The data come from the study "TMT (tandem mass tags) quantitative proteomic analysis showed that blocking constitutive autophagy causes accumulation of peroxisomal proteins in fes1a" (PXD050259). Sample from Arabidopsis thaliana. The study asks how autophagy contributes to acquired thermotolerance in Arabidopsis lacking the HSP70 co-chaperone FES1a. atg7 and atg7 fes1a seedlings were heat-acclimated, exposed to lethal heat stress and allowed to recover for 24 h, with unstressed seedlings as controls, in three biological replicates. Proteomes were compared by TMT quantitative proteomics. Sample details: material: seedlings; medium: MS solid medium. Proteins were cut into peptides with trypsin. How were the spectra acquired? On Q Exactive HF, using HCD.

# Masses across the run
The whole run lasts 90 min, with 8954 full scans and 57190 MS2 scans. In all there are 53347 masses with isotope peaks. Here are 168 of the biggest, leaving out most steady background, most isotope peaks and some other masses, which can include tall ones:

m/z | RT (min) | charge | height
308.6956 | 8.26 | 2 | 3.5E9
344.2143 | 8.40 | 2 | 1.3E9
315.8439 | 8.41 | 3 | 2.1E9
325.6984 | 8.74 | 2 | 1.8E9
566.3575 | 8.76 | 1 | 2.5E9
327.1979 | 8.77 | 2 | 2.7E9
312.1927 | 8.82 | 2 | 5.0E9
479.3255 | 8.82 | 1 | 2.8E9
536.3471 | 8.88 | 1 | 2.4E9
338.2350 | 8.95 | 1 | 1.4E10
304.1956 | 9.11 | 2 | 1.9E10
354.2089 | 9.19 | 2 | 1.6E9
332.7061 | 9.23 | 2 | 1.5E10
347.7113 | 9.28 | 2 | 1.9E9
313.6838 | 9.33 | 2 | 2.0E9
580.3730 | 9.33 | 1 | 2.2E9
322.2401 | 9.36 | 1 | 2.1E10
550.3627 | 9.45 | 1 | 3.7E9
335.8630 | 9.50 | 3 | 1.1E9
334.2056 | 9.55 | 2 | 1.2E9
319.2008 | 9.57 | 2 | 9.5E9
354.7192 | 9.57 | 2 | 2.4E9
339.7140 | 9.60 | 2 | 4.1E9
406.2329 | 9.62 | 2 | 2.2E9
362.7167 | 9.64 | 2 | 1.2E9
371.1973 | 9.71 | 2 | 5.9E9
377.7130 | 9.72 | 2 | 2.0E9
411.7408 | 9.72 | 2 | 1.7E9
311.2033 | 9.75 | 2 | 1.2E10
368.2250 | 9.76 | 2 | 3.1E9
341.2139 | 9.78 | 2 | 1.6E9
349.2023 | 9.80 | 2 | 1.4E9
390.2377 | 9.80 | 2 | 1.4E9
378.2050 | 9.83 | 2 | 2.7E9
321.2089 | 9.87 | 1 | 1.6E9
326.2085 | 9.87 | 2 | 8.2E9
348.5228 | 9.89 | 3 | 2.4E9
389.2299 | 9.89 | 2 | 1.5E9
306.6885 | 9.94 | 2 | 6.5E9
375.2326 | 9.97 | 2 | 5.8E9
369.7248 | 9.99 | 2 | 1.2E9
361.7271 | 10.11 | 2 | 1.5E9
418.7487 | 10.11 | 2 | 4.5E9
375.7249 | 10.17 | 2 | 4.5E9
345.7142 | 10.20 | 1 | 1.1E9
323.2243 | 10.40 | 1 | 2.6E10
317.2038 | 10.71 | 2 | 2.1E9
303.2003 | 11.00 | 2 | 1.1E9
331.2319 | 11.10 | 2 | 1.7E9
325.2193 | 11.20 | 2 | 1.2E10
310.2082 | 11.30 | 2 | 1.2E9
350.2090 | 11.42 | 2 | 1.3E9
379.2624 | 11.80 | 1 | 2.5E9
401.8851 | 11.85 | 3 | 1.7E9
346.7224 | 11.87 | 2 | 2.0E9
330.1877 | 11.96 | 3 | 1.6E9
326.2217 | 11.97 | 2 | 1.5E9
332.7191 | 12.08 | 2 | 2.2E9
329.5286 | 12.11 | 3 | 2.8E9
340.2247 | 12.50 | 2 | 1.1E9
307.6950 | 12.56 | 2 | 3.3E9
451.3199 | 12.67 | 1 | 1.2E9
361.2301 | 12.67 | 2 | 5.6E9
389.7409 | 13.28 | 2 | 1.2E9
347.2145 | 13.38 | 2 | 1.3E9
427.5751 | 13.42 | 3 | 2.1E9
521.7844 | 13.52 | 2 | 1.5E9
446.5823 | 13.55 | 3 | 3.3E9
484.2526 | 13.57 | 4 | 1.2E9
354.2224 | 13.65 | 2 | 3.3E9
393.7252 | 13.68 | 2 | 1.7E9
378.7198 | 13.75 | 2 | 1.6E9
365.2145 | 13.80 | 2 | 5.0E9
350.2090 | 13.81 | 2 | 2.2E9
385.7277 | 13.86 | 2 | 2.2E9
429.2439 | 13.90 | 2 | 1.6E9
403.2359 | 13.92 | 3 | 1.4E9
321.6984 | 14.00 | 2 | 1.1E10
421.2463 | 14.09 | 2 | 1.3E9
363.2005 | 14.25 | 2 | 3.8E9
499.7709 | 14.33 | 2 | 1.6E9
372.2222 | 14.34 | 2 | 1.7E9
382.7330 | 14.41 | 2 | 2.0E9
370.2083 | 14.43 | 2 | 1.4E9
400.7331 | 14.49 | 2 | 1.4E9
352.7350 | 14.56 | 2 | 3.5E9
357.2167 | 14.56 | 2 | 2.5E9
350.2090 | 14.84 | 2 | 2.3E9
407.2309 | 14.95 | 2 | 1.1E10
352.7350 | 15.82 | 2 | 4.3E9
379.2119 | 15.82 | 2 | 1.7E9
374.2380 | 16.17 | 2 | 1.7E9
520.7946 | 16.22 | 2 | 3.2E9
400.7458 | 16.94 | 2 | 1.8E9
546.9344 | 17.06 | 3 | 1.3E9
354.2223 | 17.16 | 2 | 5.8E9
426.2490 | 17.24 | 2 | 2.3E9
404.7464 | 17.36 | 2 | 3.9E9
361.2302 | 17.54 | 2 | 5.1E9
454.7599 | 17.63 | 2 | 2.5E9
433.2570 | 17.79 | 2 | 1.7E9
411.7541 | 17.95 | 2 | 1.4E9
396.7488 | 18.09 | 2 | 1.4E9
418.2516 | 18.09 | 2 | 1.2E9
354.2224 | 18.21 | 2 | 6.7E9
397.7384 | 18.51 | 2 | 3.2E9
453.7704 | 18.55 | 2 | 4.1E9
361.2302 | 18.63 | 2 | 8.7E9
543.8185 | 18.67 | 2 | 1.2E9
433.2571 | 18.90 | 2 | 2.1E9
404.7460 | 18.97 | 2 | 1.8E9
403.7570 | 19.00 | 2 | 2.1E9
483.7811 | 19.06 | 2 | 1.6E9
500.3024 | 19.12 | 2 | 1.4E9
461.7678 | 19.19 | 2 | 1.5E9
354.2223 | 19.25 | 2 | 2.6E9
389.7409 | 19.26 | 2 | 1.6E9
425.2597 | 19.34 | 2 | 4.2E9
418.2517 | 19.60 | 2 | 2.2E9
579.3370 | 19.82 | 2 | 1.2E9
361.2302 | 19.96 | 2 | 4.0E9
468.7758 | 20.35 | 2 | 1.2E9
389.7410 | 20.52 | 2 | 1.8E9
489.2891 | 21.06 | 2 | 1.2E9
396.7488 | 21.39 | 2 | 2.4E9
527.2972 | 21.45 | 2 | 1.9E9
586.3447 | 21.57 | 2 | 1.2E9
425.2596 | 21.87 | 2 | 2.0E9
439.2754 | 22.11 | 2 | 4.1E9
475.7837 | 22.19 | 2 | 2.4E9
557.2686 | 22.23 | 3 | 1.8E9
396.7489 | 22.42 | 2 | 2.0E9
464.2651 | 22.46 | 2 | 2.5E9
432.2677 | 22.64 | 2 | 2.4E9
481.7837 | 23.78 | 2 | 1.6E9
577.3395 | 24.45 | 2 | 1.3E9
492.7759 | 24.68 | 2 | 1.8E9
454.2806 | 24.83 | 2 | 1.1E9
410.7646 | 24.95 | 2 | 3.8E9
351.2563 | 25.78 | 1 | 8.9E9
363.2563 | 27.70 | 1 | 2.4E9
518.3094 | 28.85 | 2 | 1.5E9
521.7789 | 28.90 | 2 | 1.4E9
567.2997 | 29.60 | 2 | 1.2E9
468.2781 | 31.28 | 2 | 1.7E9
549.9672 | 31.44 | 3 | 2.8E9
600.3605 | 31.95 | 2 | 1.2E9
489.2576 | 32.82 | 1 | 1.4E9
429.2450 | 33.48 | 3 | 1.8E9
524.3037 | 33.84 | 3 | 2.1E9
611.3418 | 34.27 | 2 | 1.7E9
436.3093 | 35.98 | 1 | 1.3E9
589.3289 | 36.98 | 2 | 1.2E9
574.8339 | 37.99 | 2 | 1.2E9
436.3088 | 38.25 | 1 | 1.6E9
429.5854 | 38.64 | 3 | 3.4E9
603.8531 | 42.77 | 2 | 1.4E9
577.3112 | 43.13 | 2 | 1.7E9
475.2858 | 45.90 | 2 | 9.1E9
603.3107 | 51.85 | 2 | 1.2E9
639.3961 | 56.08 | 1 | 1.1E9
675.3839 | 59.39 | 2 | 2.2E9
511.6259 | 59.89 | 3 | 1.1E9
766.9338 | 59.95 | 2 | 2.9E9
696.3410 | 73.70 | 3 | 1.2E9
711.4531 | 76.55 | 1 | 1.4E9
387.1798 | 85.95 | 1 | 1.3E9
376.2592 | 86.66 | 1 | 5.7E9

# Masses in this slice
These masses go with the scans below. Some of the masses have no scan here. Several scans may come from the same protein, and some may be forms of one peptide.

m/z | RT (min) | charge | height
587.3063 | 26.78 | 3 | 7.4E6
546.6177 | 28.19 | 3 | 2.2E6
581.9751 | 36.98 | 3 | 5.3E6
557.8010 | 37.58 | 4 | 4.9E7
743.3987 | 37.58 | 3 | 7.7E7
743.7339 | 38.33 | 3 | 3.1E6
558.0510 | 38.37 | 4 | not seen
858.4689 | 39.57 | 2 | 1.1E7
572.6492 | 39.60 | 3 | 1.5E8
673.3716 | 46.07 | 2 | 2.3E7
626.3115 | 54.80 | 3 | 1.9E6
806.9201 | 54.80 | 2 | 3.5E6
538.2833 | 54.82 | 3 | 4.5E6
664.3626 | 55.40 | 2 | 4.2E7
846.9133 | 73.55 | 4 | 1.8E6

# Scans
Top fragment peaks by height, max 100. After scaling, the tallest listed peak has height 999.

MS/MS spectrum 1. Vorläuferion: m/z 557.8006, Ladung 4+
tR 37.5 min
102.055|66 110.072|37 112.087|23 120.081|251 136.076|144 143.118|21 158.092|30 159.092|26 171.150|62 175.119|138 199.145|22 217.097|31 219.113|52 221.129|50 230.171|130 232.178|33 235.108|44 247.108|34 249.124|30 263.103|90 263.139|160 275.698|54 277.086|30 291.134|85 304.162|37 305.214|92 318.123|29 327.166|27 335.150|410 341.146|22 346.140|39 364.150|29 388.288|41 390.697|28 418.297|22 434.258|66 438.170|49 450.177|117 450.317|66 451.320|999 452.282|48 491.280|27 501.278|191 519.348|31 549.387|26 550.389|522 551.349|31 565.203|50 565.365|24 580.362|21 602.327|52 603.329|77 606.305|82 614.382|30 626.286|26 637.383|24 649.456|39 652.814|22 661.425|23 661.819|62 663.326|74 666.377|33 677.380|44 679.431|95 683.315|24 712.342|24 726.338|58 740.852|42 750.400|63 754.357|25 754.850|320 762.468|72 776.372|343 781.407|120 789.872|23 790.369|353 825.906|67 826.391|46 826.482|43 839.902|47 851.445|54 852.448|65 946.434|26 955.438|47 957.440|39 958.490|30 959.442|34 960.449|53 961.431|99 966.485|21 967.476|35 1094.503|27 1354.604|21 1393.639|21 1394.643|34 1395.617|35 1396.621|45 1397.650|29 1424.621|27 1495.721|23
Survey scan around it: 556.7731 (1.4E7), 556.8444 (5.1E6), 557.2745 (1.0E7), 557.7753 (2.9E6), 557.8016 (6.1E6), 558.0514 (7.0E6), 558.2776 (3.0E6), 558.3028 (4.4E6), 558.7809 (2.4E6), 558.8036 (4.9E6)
Proposed peptides: {"(+304.21)-EGDGYERPNEGAVVK(+304.21)": 0.99}
Protein: Peptidyl-prolyl cis-trans isomerase FKBP62 (FKBP62, Q38931)
Ion assignments:
* 102.055 = immonium E
* 112.087 = immonium R-NH3
* 136.076 = immonium Y
* 275.698 = y_2++
* 305.214 = whole tag
* 341.146 = PNE internal
* 434.258 = b_1
* 451.320 = y_1
* 491.280 = b_2
* 550.389 = y_2
* 606.305 = b_3
* 637.383 = y_9++
* 649.456 = y_3
* 652.814 = b_9-H2O++
* 661.819 = b_9++
* 663.326 = b_4
* 726.338 = b_10++
* 754.850 = b_11++
* 790.369 = b_12++
* 826.391 = b_5
* 839.902 = b_13++
* 955.438 = b_6
* 1094.503 = b_7-NH3

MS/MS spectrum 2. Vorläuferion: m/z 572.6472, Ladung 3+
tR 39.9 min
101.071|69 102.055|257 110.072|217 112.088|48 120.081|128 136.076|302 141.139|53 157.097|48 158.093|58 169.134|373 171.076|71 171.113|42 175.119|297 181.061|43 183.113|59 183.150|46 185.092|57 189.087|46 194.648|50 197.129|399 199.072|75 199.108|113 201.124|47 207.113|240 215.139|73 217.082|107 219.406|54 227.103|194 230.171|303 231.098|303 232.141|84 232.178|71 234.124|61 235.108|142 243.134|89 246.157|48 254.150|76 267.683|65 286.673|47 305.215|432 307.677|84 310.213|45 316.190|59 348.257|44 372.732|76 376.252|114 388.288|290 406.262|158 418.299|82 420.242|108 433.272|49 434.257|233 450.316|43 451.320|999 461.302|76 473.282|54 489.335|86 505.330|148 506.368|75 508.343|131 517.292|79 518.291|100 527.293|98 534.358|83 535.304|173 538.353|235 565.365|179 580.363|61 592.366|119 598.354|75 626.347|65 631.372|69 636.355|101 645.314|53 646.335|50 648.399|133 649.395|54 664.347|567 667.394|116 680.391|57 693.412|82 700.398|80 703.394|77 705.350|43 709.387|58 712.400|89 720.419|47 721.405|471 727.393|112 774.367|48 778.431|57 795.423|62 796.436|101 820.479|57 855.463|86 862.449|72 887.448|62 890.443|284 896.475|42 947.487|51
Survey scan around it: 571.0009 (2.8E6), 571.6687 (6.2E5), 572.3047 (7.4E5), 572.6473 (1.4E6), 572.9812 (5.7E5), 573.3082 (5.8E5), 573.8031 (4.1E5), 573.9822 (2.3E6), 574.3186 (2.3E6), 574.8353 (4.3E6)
Proposed peptides: {"(+304.21)-TVSEVTDDNK(+304.21)": 0.99}
Protein: Peptidyl-prolyl cis-trans isomerase FKBP62 (FKBP62, Q38931)
Ion assignments:
* 102.055 = immonium E
* 305.215 = whole tag
* 406.262 = b_1
* 451.320 = y_1
* 505.330 = b_2
* 565.365 = y_2
* 592.366 = b_3
* 680.391 = y_3
* 693.412 = a_4
* 703.394 = b_4-H2O
* 721.405 = b_4
* 795.423 = y_4
* 820.479 = b_5
* 896.475 = y_5

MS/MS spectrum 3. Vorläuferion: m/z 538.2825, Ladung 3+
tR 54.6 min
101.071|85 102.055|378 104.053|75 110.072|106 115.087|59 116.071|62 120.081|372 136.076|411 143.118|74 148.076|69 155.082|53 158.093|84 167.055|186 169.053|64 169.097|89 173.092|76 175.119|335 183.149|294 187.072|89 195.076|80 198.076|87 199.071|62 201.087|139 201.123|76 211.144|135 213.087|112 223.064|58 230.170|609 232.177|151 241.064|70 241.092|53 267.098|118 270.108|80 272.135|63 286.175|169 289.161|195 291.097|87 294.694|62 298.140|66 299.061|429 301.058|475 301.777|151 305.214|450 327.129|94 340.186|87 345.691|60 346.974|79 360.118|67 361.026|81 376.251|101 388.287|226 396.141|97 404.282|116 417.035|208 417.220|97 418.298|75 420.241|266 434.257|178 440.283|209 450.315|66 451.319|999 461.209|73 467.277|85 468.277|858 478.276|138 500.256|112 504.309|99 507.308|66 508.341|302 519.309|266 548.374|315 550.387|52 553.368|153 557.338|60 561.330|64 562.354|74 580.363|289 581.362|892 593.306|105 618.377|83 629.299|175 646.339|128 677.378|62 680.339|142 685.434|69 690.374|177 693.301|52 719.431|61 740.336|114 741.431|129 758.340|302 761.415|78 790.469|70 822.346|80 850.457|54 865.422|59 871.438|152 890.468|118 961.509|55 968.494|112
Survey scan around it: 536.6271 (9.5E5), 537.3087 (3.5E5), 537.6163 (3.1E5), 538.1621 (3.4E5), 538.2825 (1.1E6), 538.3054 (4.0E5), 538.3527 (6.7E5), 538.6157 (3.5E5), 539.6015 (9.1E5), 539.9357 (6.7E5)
Proposed peptides: {"(+304.21)-YIPLEEM(+15.99)QNR": 0.99}
Protein: Methionine--tRNA ligase, cytoplasmic (At4g13780, Q9SVN5)
Ion assignments:
* 101.071 = immonium Q
* 102.055 = immonium E
* 104.053 = immonium M
* 136.076 = immonium Y
* 158.093 = y_1-NH3
* 175.119 = y_1
* 272.135 = y_2-NH3
* 289.161 = y_2
* 305.214 = whole tag
* 340.186 = PLE internal
* 417.220 = y_3
* 440.283 = a_1
* 468.277 = b_1
* 500.256 = y_4-CH4SO
* 553.368 = a_2
* 581.362 = b_2
* 629.299 = y_5-CH4SO
* 693.301 = y_5
* 758.340 = y_6-CH4SO
* 822.346 = y_6

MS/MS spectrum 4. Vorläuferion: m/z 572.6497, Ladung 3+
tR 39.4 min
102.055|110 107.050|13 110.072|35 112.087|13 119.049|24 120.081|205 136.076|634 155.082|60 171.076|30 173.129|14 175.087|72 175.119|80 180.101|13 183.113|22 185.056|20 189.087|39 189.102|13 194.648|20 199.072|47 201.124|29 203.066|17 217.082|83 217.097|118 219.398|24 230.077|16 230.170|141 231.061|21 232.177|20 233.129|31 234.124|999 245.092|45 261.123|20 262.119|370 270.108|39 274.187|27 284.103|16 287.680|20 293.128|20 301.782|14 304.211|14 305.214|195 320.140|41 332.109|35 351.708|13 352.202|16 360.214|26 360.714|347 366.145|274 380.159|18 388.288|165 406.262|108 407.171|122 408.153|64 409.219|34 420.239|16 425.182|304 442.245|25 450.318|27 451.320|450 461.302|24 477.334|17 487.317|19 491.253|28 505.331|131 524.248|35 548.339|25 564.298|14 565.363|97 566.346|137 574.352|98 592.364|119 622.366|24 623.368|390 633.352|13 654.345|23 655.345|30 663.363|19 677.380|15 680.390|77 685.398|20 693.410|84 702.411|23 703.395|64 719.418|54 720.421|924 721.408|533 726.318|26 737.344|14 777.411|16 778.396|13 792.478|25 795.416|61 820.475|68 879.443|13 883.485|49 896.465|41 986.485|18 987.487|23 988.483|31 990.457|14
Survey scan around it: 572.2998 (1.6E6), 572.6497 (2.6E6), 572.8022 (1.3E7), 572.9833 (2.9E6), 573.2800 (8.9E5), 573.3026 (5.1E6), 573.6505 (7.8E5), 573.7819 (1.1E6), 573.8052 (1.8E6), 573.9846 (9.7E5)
The same precursor as scan 2. Shared peaks include scan 2's b_3, b_4, b_5, y_1, y_2, y_3, y_4 and y_5.
Proposed peptides: {"(+304.21)-TVSEVTDDNK(+304.21)": 0.99}
Protein: Peptidyl-prolyl cis-trans isomerase FKBP62 (FKBP62, Q38931)
Ion assignments:
* 102.055 = immonium E
* 305.214 = whole tag
* 332.109 = TDD internal
* 406.262 = b_1
* 451.320 = y_1
* 477.334 = a_2
* 487.317 = b_2-H2O
* 505.331 = b_2
* 548.339 = y_2-NH3
* 565.363 = y_2
* 574.352 = b_3-H2O
* 592.364 = b_3
* 663.363 = y_3-NH3
* 680.390 = y_3
* 693.410 = a_4
* 703.395 = b_4-H2O
* 721.408 = b_4
* 777.411 = y_4-H2O
* 778.396 = y_4-NH3
* 792.478 = a_5
* 795.416 = y_4
* 820.475 = b_5
* 879.443 = y_5-NH3
* 896.465 = y_5

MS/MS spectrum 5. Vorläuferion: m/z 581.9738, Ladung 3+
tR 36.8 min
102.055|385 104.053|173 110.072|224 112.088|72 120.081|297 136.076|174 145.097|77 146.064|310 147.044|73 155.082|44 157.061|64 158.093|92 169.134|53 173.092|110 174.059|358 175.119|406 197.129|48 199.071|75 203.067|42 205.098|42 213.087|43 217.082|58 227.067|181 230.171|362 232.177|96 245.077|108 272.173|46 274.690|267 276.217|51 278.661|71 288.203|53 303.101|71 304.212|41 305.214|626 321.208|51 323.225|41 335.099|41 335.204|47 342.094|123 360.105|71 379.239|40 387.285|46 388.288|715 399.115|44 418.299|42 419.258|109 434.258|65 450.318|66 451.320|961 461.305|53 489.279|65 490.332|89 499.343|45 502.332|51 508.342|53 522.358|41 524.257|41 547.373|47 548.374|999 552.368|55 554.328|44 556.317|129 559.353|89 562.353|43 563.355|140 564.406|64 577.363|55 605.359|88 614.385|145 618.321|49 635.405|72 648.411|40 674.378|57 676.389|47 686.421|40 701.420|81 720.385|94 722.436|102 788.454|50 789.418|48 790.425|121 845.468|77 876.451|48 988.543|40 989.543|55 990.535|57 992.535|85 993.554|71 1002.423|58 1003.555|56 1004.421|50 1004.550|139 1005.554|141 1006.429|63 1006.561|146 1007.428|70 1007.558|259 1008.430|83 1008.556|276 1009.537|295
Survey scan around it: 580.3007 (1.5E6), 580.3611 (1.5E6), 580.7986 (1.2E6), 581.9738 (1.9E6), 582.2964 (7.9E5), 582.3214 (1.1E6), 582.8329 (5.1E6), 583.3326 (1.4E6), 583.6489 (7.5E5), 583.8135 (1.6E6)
Proposed peptides: {"(+42.01)-MEDDGK(+304.21)SSPK(+304.21)": 0.98}
Protein: Methionine--tRNA ligase, cytoplasmic (At4g13780, Q9SVN5)
Ion assignments:
* 102.055 = immonium E
* 104.053 = immonium M
* 146.064 = a_1
* 174.059 = b_1
* 274.690 = y_2++
* 303.101 = b_2
* 305.214 = whole tag
* 342.094 = EDD-H2O internal
* 360.105 = EDD internal
* 451.320 = y_1
* 548.374 = y_2
* 559.353 = GK(+304.21)S-H2O internal
* 577.363 = GK(+304.21)S internal
* 605.359 = DGK(+304.21) internal
* 635.405 = y_3
* 720.385 = DDGK(+304.21) internal
* 722.436 = y_4

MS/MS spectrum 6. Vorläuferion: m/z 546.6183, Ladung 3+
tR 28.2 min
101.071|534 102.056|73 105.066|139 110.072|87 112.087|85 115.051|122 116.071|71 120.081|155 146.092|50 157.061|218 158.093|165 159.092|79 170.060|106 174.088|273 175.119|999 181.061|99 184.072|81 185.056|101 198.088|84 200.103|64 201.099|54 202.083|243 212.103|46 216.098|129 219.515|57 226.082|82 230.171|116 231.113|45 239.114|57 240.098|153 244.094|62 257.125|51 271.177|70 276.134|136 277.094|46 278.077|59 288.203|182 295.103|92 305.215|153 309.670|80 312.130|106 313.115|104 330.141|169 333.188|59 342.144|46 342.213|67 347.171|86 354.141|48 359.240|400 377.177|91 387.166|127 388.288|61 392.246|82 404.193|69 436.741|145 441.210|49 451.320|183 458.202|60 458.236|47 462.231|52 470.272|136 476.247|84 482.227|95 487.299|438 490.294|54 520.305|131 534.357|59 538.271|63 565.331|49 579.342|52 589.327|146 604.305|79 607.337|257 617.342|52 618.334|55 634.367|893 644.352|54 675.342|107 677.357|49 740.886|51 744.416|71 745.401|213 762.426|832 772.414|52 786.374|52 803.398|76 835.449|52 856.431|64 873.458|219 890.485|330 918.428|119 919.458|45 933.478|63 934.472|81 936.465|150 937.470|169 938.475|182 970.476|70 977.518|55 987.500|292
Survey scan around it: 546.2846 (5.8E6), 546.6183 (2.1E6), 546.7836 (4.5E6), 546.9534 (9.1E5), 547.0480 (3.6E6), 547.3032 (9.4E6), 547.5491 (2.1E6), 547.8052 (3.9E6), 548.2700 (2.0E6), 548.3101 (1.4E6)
Proposed peptides: {"(+304.21)-SQSIDQAQVSDR": 0.99}
Protein: hypothetical protein (AT9943_LOCUS7923, A0A7G2EEJ6)
Ion assignments:
* 101.071 = immonium Q
* 112.087 = immonium R-NH3
* 158.093 = y_1-NH3
* 175.119 = y_1
* 305.215 = whole tag
* 377.177 = y_3
* 392.246 = b_1
* 458.236 = y_4-H2O
* 476.247 = y_4
* 520.305 = b_2
* 579.342 = a_3
* 589.327 = b_3-H2O
* 604.305 = y_5
* 607.337 = b_3
* 675.342 = y_6
* 786.374 = y_7-NH3
* 803.398 = y_7
* 835.449 = b_5
* 918.428 = y_8

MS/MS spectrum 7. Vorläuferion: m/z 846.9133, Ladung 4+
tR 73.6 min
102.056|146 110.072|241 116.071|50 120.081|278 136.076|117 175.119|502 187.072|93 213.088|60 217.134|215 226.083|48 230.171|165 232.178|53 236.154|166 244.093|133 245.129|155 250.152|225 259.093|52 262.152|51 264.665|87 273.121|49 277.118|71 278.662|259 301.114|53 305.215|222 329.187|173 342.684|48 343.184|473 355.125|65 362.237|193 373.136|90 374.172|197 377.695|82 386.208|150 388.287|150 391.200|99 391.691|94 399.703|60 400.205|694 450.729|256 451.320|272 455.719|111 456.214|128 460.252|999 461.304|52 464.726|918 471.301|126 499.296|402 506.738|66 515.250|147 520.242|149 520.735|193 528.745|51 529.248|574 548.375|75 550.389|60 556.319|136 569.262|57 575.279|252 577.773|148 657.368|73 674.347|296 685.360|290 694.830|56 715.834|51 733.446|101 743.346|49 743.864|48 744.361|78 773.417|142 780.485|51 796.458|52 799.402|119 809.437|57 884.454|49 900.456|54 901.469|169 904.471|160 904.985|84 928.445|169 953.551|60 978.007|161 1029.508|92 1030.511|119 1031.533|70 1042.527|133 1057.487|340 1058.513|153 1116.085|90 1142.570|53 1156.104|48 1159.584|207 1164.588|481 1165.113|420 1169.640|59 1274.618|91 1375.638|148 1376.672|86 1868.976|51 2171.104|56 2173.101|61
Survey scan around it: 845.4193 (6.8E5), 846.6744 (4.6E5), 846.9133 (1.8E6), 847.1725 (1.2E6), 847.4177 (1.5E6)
Proposed peptides: {"(+304.21)-GHGENEEPFEFK(+304.21)TDEEQVVDGLDR": 0.90}
Protein: Peptidyl-prolyl cis-trans isomerase FKBP62 (FKBP62, Q38931)
Ion assignments:
* 102.056 = immonium E
* 110.072 = immonium H
* 120.081 = immonium F
* 175.119 = y_1
* 187.072 = GE internal
* 217.134 = PF-CO internal
* 226.083 = EN-H2O internal
* 244.093 = EN internal
* 245.129 = PF internal
* 250.152 = b_2++
* 259.093 = EE internal
* 273.121 = y_2-NH3
* 277.118 = FE internal
* 278.662 = b_3++
* 301.114 = GEN internal
* 305.215 = whole tag
* 343.184 = b_4++
* 355.125 = ENE-H2O internal
* 362.237 = b_1
* 373.136 = ENE internal
* 374.172 = EPF internal
* 386.208 = y_3-NH3
* 391.200 = b_5-H2O++
* 391.691 = b_5-NH3++
* 400.205 = b_5++
* 455.719 = b_6-H2O++
* 456.214 = b_6-NH3++
* 460.252 = y_4
* 464.726 = b_6++
* 471.301 = a_2
* 499.296 = b_2
* 520.242 = b_7-H2O++
* 520.735 = b_7-NH3++
* 529.248 = b_7++
* 556.319 = b_3
* 569.262 = b_8-NH3++
* 575.279 = y_5
* 577.773 = b_8++
* 657.368 = a_4
* 674.347 = y_6
* 685.360 = b_4
* 715.834 = b_10++
* 773.417 = y_7
* 796.458 = FK(+304.21)TD internal
* 799.402 = b_5
* 884.454 = y_8-NH3
* 900.456 = a_6
* 901.469 = y_8
* 904.471 = y_13++
* 928.445 = b_6
* 978.007 = y_14++
* 1030.511 = y_9
* 1042.527 = y_15++
* 1057.487 = b_7
* 1164.588 = y_17++
* 1375.638 = y_12

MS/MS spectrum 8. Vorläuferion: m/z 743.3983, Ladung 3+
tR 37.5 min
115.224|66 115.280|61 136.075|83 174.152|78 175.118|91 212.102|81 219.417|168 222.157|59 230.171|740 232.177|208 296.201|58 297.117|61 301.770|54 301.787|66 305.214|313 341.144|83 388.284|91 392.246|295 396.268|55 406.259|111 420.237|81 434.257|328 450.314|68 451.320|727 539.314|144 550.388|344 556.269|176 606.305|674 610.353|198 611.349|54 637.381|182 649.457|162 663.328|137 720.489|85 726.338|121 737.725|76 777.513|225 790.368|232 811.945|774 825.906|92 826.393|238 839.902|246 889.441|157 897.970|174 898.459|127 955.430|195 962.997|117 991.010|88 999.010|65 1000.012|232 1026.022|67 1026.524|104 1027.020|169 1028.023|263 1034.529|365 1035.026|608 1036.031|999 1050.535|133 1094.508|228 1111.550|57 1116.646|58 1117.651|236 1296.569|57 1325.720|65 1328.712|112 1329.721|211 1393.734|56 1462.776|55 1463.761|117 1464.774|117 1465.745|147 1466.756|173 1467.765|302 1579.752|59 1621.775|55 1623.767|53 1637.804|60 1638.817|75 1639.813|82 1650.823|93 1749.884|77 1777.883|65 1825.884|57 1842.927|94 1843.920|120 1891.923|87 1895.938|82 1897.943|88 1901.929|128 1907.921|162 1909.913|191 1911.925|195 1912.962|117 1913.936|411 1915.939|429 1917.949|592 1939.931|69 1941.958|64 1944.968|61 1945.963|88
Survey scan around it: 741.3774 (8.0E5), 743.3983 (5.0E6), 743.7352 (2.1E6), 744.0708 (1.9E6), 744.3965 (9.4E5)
Same neutral mass as scan 1, at another charge and at about the same time. The peaks in common include scan 1's b_6, b_10++, b_12++, b_13++, y_1, y_2, y_3 and y_9++.
Proposed peptides: {"(+304.21)-EGDGYERPNEGAVVK(+304.21)": 0.99}
Protein: Peptidyl-prolyl cis-trans isomerase FKBP62 (FKBP62, Q38931)
Ion assignments:
* 136.075 = immonium Y
* 305.214 = whole tag
* 341.144 = PNE internal
* 406.259 = a_1
* 434.257 = b_1
* 451.320 = y_1
* 550.388 = y_2
* 556.269 = b_7++
* 606.305 = b_3
* 637.381 = y_9++
* 649.457 = y_3
* 663.328 = b_4
* 720.489 = y_4
* 726.338 = b_10++
* 737.725 = precursor-NH3+++
* 777.513 = y_5
* 790.368 = b_12++
* 811.945 = y_12++
* 826.393 = b_5
* 839.902 = b_13++
* 889.441 = b_14++
* 897.970 = y_14++
* 955.430 = b_6
* 1094.508 = b_7-NH3
* 1117.651 = y_8
* 1749.884 = a_14
* 1777.883 = b_14

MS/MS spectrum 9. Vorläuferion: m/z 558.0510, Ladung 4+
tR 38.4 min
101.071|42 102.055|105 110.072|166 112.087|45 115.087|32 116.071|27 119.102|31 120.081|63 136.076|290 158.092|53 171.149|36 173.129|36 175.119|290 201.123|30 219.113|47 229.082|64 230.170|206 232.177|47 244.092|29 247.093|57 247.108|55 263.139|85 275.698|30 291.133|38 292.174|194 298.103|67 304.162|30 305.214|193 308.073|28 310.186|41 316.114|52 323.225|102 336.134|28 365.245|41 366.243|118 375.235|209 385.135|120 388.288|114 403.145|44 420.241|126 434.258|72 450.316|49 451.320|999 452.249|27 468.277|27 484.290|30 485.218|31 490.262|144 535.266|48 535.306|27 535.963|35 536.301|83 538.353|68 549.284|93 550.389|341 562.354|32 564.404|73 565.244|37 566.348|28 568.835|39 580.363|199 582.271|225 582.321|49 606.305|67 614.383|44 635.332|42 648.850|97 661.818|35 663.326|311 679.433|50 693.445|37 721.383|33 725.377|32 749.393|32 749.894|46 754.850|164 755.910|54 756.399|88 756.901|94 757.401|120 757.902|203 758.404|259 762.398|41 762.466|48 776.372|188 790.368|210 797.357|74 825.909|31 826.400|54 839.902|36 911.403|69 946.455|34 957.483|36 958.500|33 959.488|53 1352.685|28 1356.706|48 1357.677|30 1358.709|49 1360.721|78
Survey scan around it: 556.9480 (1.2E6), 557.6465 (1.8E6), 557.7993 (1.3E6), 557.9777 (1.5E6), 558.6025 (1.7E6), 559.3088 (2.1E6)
Proposed peptides: {"(+304.21)-EGDGYERPNEGAVVK(+304.21) with an M+1 precursor": 0.99}
Protein: Peptidyl-prolyl cis-trans isomerase FKBP62 (FKBP62, Q38931)
Ion assignments:
* 102.055 = immonium E
* 112.087 = immonium R-NH3
* 136.076 = immonium Y
* 275.698 = y_2++
* 305.214 = whole tag
* 434.258 = b_1
* 451.320 = y_1
* 550.389 = y_2
* 606.305 = b_3
* 635.332 = a_4
* 661.818 = b_9++
* 663.326 = b_4
* 754.850 = b_11++
* 790.368 = b_12++
* 839.902 = b_13++

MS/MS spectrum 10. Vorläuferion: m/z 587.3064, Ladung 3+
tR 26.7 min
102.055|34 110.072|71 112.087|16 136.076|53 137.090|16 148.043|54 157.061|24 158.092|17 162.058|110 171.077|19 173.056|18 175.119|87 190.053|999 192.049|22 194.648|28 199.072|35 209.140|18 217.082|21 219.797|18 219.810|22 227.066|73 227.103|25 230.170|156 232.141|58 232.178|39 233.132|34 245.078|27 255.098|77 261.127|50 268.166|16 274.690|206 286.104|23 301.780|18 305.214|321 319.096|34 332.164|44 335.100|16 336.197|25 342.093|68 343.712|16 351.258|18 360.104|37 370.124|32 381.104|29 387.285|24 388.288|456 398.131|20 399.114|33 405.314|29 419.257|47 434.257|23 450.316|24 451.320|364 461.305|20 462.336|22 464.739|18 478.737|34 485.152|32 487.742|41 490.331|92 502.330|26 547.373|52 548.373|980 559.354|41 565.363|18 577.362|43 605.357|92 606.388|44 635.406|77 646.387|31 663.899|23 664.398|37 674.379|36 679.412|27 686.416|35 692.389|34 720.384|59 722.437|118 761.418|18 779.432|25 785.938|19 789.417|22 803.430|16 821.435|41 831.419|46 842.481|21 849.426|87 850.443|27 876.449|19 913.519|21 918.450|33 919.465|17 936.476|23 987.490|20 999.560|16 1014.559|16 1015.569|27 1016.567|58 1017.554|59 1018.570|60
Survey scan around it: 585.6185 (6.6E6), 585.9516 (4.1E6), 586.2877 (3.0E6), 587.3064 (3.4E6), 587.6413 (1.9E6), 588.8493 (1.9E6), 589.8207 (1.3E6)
Relative to scan 5, the neutral mass is about 16.00 Da heavier. Shared peaks include scan 5's y_1, y_2, y_2++, y_3 and y_4. Moved by the same mass: that scan's b_1 to 190.053, b_2 to 319.096.
Proposed peptides: {"(+42.01)-M(+15.99)EDDGK(+304.21)SSPK(+304.21)": 0.99}
Protein: Methionine--tRNA ligase, cytoplasmic (At4g13780, Q9SVN5)
Ion assignments:
* 102.055 = immonium E
* 162.058 = a_1
* 173.056 = DG internal
* 190.053 = b_1
* 217.082 = ED-CO internal
* 227.066 = ED-H2O internal
* 245.078 = ED internal
* 255.098 = b_2-CH4SO
* 274.690 = y_2++
* 305.214 = whole tag
* 319.096 = b_2
* 342.093 = EDD-H2O internal
* 360.104 = EDD internal
* 370.124 = b_3-CH4SO
* 451.320 = y_1
* 462.336 = GK(+304.21)-CO internal
* 485.152 = b_4-CH4SO
* 490.331 = GK(+304.21) internal
* 548.373 = y_2
* 559.354 = GK(+304.21)S-H2O internal
* 577.362 = GK(+304.21)S internal
* 605.357 = DGK(+304.21) internal
* 606.388 = y_6++
* 635.406 = y_3
* 663.899 = y_7++
* 664.398 = GK(+304.21)SS internal
* 692.389 = DGK(+304.21)S internal
* 720.384 = DDGK(+304.21) internal
* 722.437 = y_4
* 785.938 = y_9++

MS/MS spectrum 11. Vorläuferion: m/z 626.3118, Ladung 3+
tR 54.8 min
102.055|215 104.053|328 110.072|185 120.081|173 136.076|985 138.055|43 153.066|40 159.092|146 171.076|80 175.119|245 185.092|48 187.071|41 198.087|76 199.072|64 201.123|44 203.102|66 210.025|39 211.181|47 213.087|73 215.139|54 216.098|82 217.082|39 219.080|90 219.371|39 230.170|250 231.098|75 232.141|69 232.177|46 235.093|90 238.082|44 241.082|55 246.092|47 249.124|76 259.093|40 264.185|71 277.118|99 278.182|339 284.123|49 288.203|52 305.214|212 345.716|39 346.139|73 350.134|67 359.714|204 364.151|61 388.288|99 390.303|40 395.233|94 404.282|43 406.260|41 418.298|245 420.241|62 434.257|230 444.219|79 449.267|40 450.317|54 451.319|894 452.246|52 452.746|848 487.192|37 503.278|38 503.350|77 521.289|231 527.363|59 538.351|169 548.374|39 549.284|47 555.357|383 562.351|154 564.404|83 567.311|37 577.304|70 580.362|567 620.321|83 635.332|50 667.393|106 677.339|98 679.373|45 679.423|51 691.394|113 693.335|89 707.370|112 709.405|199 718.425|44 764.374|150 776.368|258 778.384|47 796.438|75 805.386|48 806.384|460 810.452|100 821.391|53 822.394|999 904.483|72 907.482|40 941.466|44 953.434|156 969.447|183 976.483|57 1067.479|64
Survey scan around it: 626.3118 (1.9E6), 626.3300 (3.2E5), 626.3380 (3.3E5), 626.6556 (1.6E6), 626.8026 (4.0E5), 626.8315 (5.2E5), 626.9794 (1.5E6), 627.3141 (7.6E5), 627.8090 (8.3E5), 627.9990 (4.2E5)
Proposed peptides: {"(+304.21)-ESWDMNTEEK(+304.21)": 0.99}
Protein: Peptidyl-prolyl cis-trans isomerase FKBP62 (FKBP62, Q38931)
Ion assignments:
* 102.055 = immonium E
* 104.053 = immonium M
* 159.092 = immonium W
* 305.214 = whole tag
* 406.260 = a_1
* 434.257 = b_1
* 451.319 = y_1
* 503.278 = b_2-H2O
* 521.289 = b_2
* 562.351 = y_2-H2O
* 580.362 = y_2
* 679.373 = a_3
* 691.394 = y_3-H2O
* 707.370 = b_3
* 709.405 = y_3
* 810.452 = y_4
* 822.394 = b_4
* 953.434 = b_5
* 1067.479 = b_6
Apparently also in the isolation window: (+304.21)-DEAGEYLEESK(+304.21), charge 3, m/z 626.66; its peaks: y_2 538.351, b_2 549.284, b_3 620.321, y_3 667.393, b_4 677.339, y_4 796.438, b_5 806.384, b_6 969.447

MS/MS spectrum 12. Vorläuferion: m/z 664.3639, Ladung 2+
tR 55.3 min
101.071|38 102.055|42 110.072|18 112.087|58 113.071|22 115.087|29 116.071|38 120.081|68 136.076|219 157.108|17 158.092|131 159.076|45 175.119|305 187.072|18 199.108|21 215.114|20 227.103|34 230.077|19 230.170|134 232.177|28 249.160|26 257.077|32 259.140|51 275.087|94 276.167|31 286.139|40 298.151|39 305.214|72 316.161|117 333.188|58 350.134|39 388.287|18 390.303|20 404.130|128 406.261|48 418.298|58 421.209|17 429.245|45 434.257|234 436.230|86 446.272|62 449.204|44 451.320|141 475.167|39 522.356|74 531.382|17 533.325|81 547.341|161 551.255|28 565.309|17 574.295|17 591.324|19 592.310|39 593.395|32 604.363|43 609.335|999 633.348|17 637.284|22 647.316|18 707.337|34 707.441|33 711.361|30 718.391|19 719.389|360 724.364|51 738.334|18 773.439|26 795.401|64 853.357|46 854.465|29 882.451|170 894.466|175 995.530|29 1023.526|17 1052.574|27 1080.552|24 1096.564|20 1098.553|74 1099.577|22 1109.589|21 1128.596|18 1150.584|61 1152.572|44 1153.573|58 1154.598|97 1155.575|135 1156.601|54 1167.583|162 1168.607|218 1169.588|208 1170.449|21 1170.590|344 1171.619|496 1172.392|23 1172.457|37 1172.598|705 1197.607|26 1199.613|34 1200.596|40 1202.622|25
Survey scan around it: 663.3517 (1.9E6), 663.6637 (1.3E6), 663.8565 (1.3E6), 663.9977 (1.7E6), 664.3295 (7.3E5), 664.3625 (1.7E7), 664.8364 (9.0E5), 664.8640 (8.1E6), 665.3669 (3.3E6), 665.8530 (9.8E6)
Proposed peptides: {"(+304.21)-EVADYLGTR": 0.99}
Protein: Asparagine synthetase [glutamine-hydrolyzing] 2 (ASN2, Q9LV77) (or a close relative)
Ion assignments:
* 102.055 = immonium E
* 112.087 = immonium R-NH3
* 136.076 = immonium Y
* 157.108 = y_1-H2O
* 158.092 = y_1-NH3
* 175.119 = y_1
* 259.140 = y_2-NH3
* 276.167 = y_2
* 286.139 = VAD internal
* 305.214 = whole tag
* 316.161 = y_3-NH3
* 333.188 = y_3
* 350.134 = ADY internal
* 406.261 = a_1
* 429.245 = y_4-NH3
* 434.257 = b_1
* 446.272 = y_4
* 449.204 = VADY internal
* 533.325 = b_2
* 591.324 = y_5-H2O
* 592.310 = y_5-NH3
* 604.363 = b_3
* 609.335 = y_5
* 707.337 = y_6-NH3
* 719.389 = b_4
* 724.364 = y_6
* 795.401 = y_7
* 882.451 = b_5
* 894.466 = y_8
* 995.530 = b_6

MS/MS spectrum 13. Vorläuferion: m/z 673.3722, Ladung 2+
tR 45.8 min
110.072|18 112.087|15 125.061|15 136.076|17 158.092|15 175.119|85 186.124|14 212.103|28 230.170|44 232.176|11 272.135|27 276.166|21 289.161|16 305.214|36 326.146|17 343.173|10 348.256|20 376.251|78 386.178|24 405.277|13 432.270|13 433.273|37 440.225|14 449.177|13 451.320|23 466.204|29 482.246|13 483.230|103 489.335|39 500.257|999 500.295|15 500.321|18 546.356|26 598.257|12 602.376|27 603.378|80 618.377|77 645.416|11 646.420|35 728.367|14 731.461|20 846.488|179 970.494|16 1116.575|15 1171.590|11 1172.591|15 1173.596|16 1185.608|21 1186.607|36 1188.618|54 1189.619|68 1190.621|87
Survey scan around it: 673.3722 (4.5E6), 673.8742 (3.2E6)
Proposed peptides: {"(+304.21)-ALEIDPNNR": 0.99}
Protein: Peptidyl-prolyl cis-trans isomerase FKBP62 (FKBP62, Q38931)
Ion assignments:
* 112.087 = immonium R-NH3
* 158.092 = y_1-NH3
* 175.119 = y_1
* 212.103 = PN internal
* 272.135 = y_2-NH3
* 289.161 = y_2
* 305.214 = whole tag
* 326.146 = PNN internal
* 348.256 = a_1
* 376.251 = b_1
* 386.178 = y_3-NH3
* 482.246 = y_4-H2O
* 483.230 = y_4-NH3
* 489.335 = b_2
* 500.257 = y_4
* 598.257 = y_5-NH3
* 618.377 = b_3
* 728.367 = y_6
* 731.461 = b_4
* 846.488 = b_5
* 970.494 = y_8

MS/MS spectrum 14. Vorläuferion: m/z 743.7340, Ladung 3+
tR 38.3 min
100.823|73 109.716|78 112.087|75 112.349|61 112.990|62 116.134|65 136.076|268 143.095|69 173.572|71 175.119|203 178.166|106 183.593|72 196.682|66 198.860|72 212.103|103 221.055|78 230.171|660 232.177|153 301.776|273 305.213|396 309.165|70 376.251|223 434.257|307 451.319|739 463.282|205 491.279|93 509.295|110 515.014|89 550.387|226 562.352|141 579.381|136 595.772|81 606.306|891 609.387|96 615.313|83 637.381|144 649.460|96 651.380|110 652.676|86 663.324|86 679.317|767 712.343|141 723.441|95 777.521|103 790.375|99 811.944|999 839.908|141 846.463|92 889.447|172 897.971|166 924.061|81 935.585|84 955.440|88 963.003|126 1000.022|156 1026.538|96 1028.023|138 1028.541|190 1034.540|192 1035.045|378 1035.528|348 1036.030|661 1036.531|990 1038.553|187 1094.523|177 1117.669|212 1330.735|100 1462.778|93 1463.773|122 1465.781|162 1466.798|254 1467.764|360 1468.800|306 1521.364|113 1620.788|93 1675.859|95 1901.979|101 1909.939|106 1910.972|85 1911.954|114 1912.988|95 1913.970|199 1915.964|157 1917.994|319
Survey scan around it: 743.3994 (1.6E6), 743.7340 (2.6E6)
Proposed peptides: {"(+304.21)-EGDGYERPNEGAVVK(+304.21) with an M+1 precursor": 0.99}
Protein: Peptidyl-prolyl cis-trans isomerase FKBP62 (FKBP62, Q38931)
Ion assignments:
* 112.087 = immonium R-NH3
* 136.076 = immonium Y
* 305.213 = whole tag
* 434.257 = b_1
* 451.319 = y_1
* 463.282 = a_2
* 491.279 = b_2
* 550.387 = y_2
* 606.306 = b_3
* 637.381 = y_9++
* 649.460 = y_3
* 663.324 = b_4
* 777.521 = y_5
* 790.375 = b_12++
* 811.944 = y_12++
* 839.908 = b_13++
* 889.447 = b_14++
* 897.971 = y_14++
* 955.440 = b_6
* 1094.523 = b_7-NH3
* 1117.669 = y_8

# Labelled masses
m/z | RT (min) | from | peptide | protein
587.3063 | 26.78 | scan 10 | (+42.01)-M(+15.99)EDDGK(+304.21)SSPK(+304.21) | At4g13780
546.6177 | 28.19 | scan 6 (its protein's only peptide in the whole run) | (+304.21)-SQSIDQAQVSDR | hypothetical protein (A0A7G2EEJ6) (rests on one peptide)
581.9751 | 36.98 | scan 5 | (+42.01)-MEDDGK(+304.21)SSPK(+304.21) | At4g13780
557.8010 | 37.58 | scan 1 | (+304.21)-EGDGYERPNEGAVVK(+304.21) | FKBP62
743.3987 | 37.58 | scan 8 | (+304.21)-EGDGYERPNEGAVVK(+304.21) | FKBP62
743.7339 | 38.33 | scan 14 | (+304.21)-EGDGYERPNEGAVVK(+304.21) with an M+1 precursor | FKBP62
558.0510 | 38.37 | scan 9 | (+304.21)-EGDGYERPNEGAVVK(+304.21) with an M+1 precursor | FKBP62
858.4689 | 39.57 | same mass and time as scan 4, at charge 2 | (+304.21)-TVSEVTDDNK(+304.21) | FKBP62
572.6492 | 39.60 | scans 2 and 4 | (+304.21)-TVSEVTDDNK(+304.21) | FKBP62
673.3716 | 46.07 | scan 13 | (+304.21)-ALEIDPNNR | FKBP62
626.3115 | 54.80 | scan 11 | (+304.21)-ESWDMNTEEK(+304.21) | FKBP62
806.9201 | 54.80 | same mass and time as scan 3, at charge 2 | (+304.21)-YIPLEEM(+15.99)QNR | At4g13780
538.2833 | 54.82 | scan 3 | (+304.21)-YIPLEEM(+15.99)QNR | At4g13780
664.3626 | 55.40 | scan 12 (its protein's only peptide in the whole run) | (+304.21)-EVADYLGTR | ASN2 (or a close relative) (rests on one peptide)
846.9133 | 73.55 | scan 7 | (+304.21)-GHGENEEPFEFK(+304.21)TDEEQVVDGLDR | FKBP62

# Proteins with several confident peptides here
- Scans 1, 2, 4, 7, 8, 9, 11, 13 and 14: 5 peptides of Peptidyl-prolyl cis-trans isomerase FKBP62 (FKBP62, Q38931). These scans cover residues 263-272, 280-294, 311-334, 387-396 and 509-517 of its 551 residues.
- Scans 3, 5 and 10: 2 peptides of Methionine--tRNA ligase, cytoplasmic (At4g13780, Q9SVN5). These scans cover residues 1-10 and 680-689 of its 797 residues.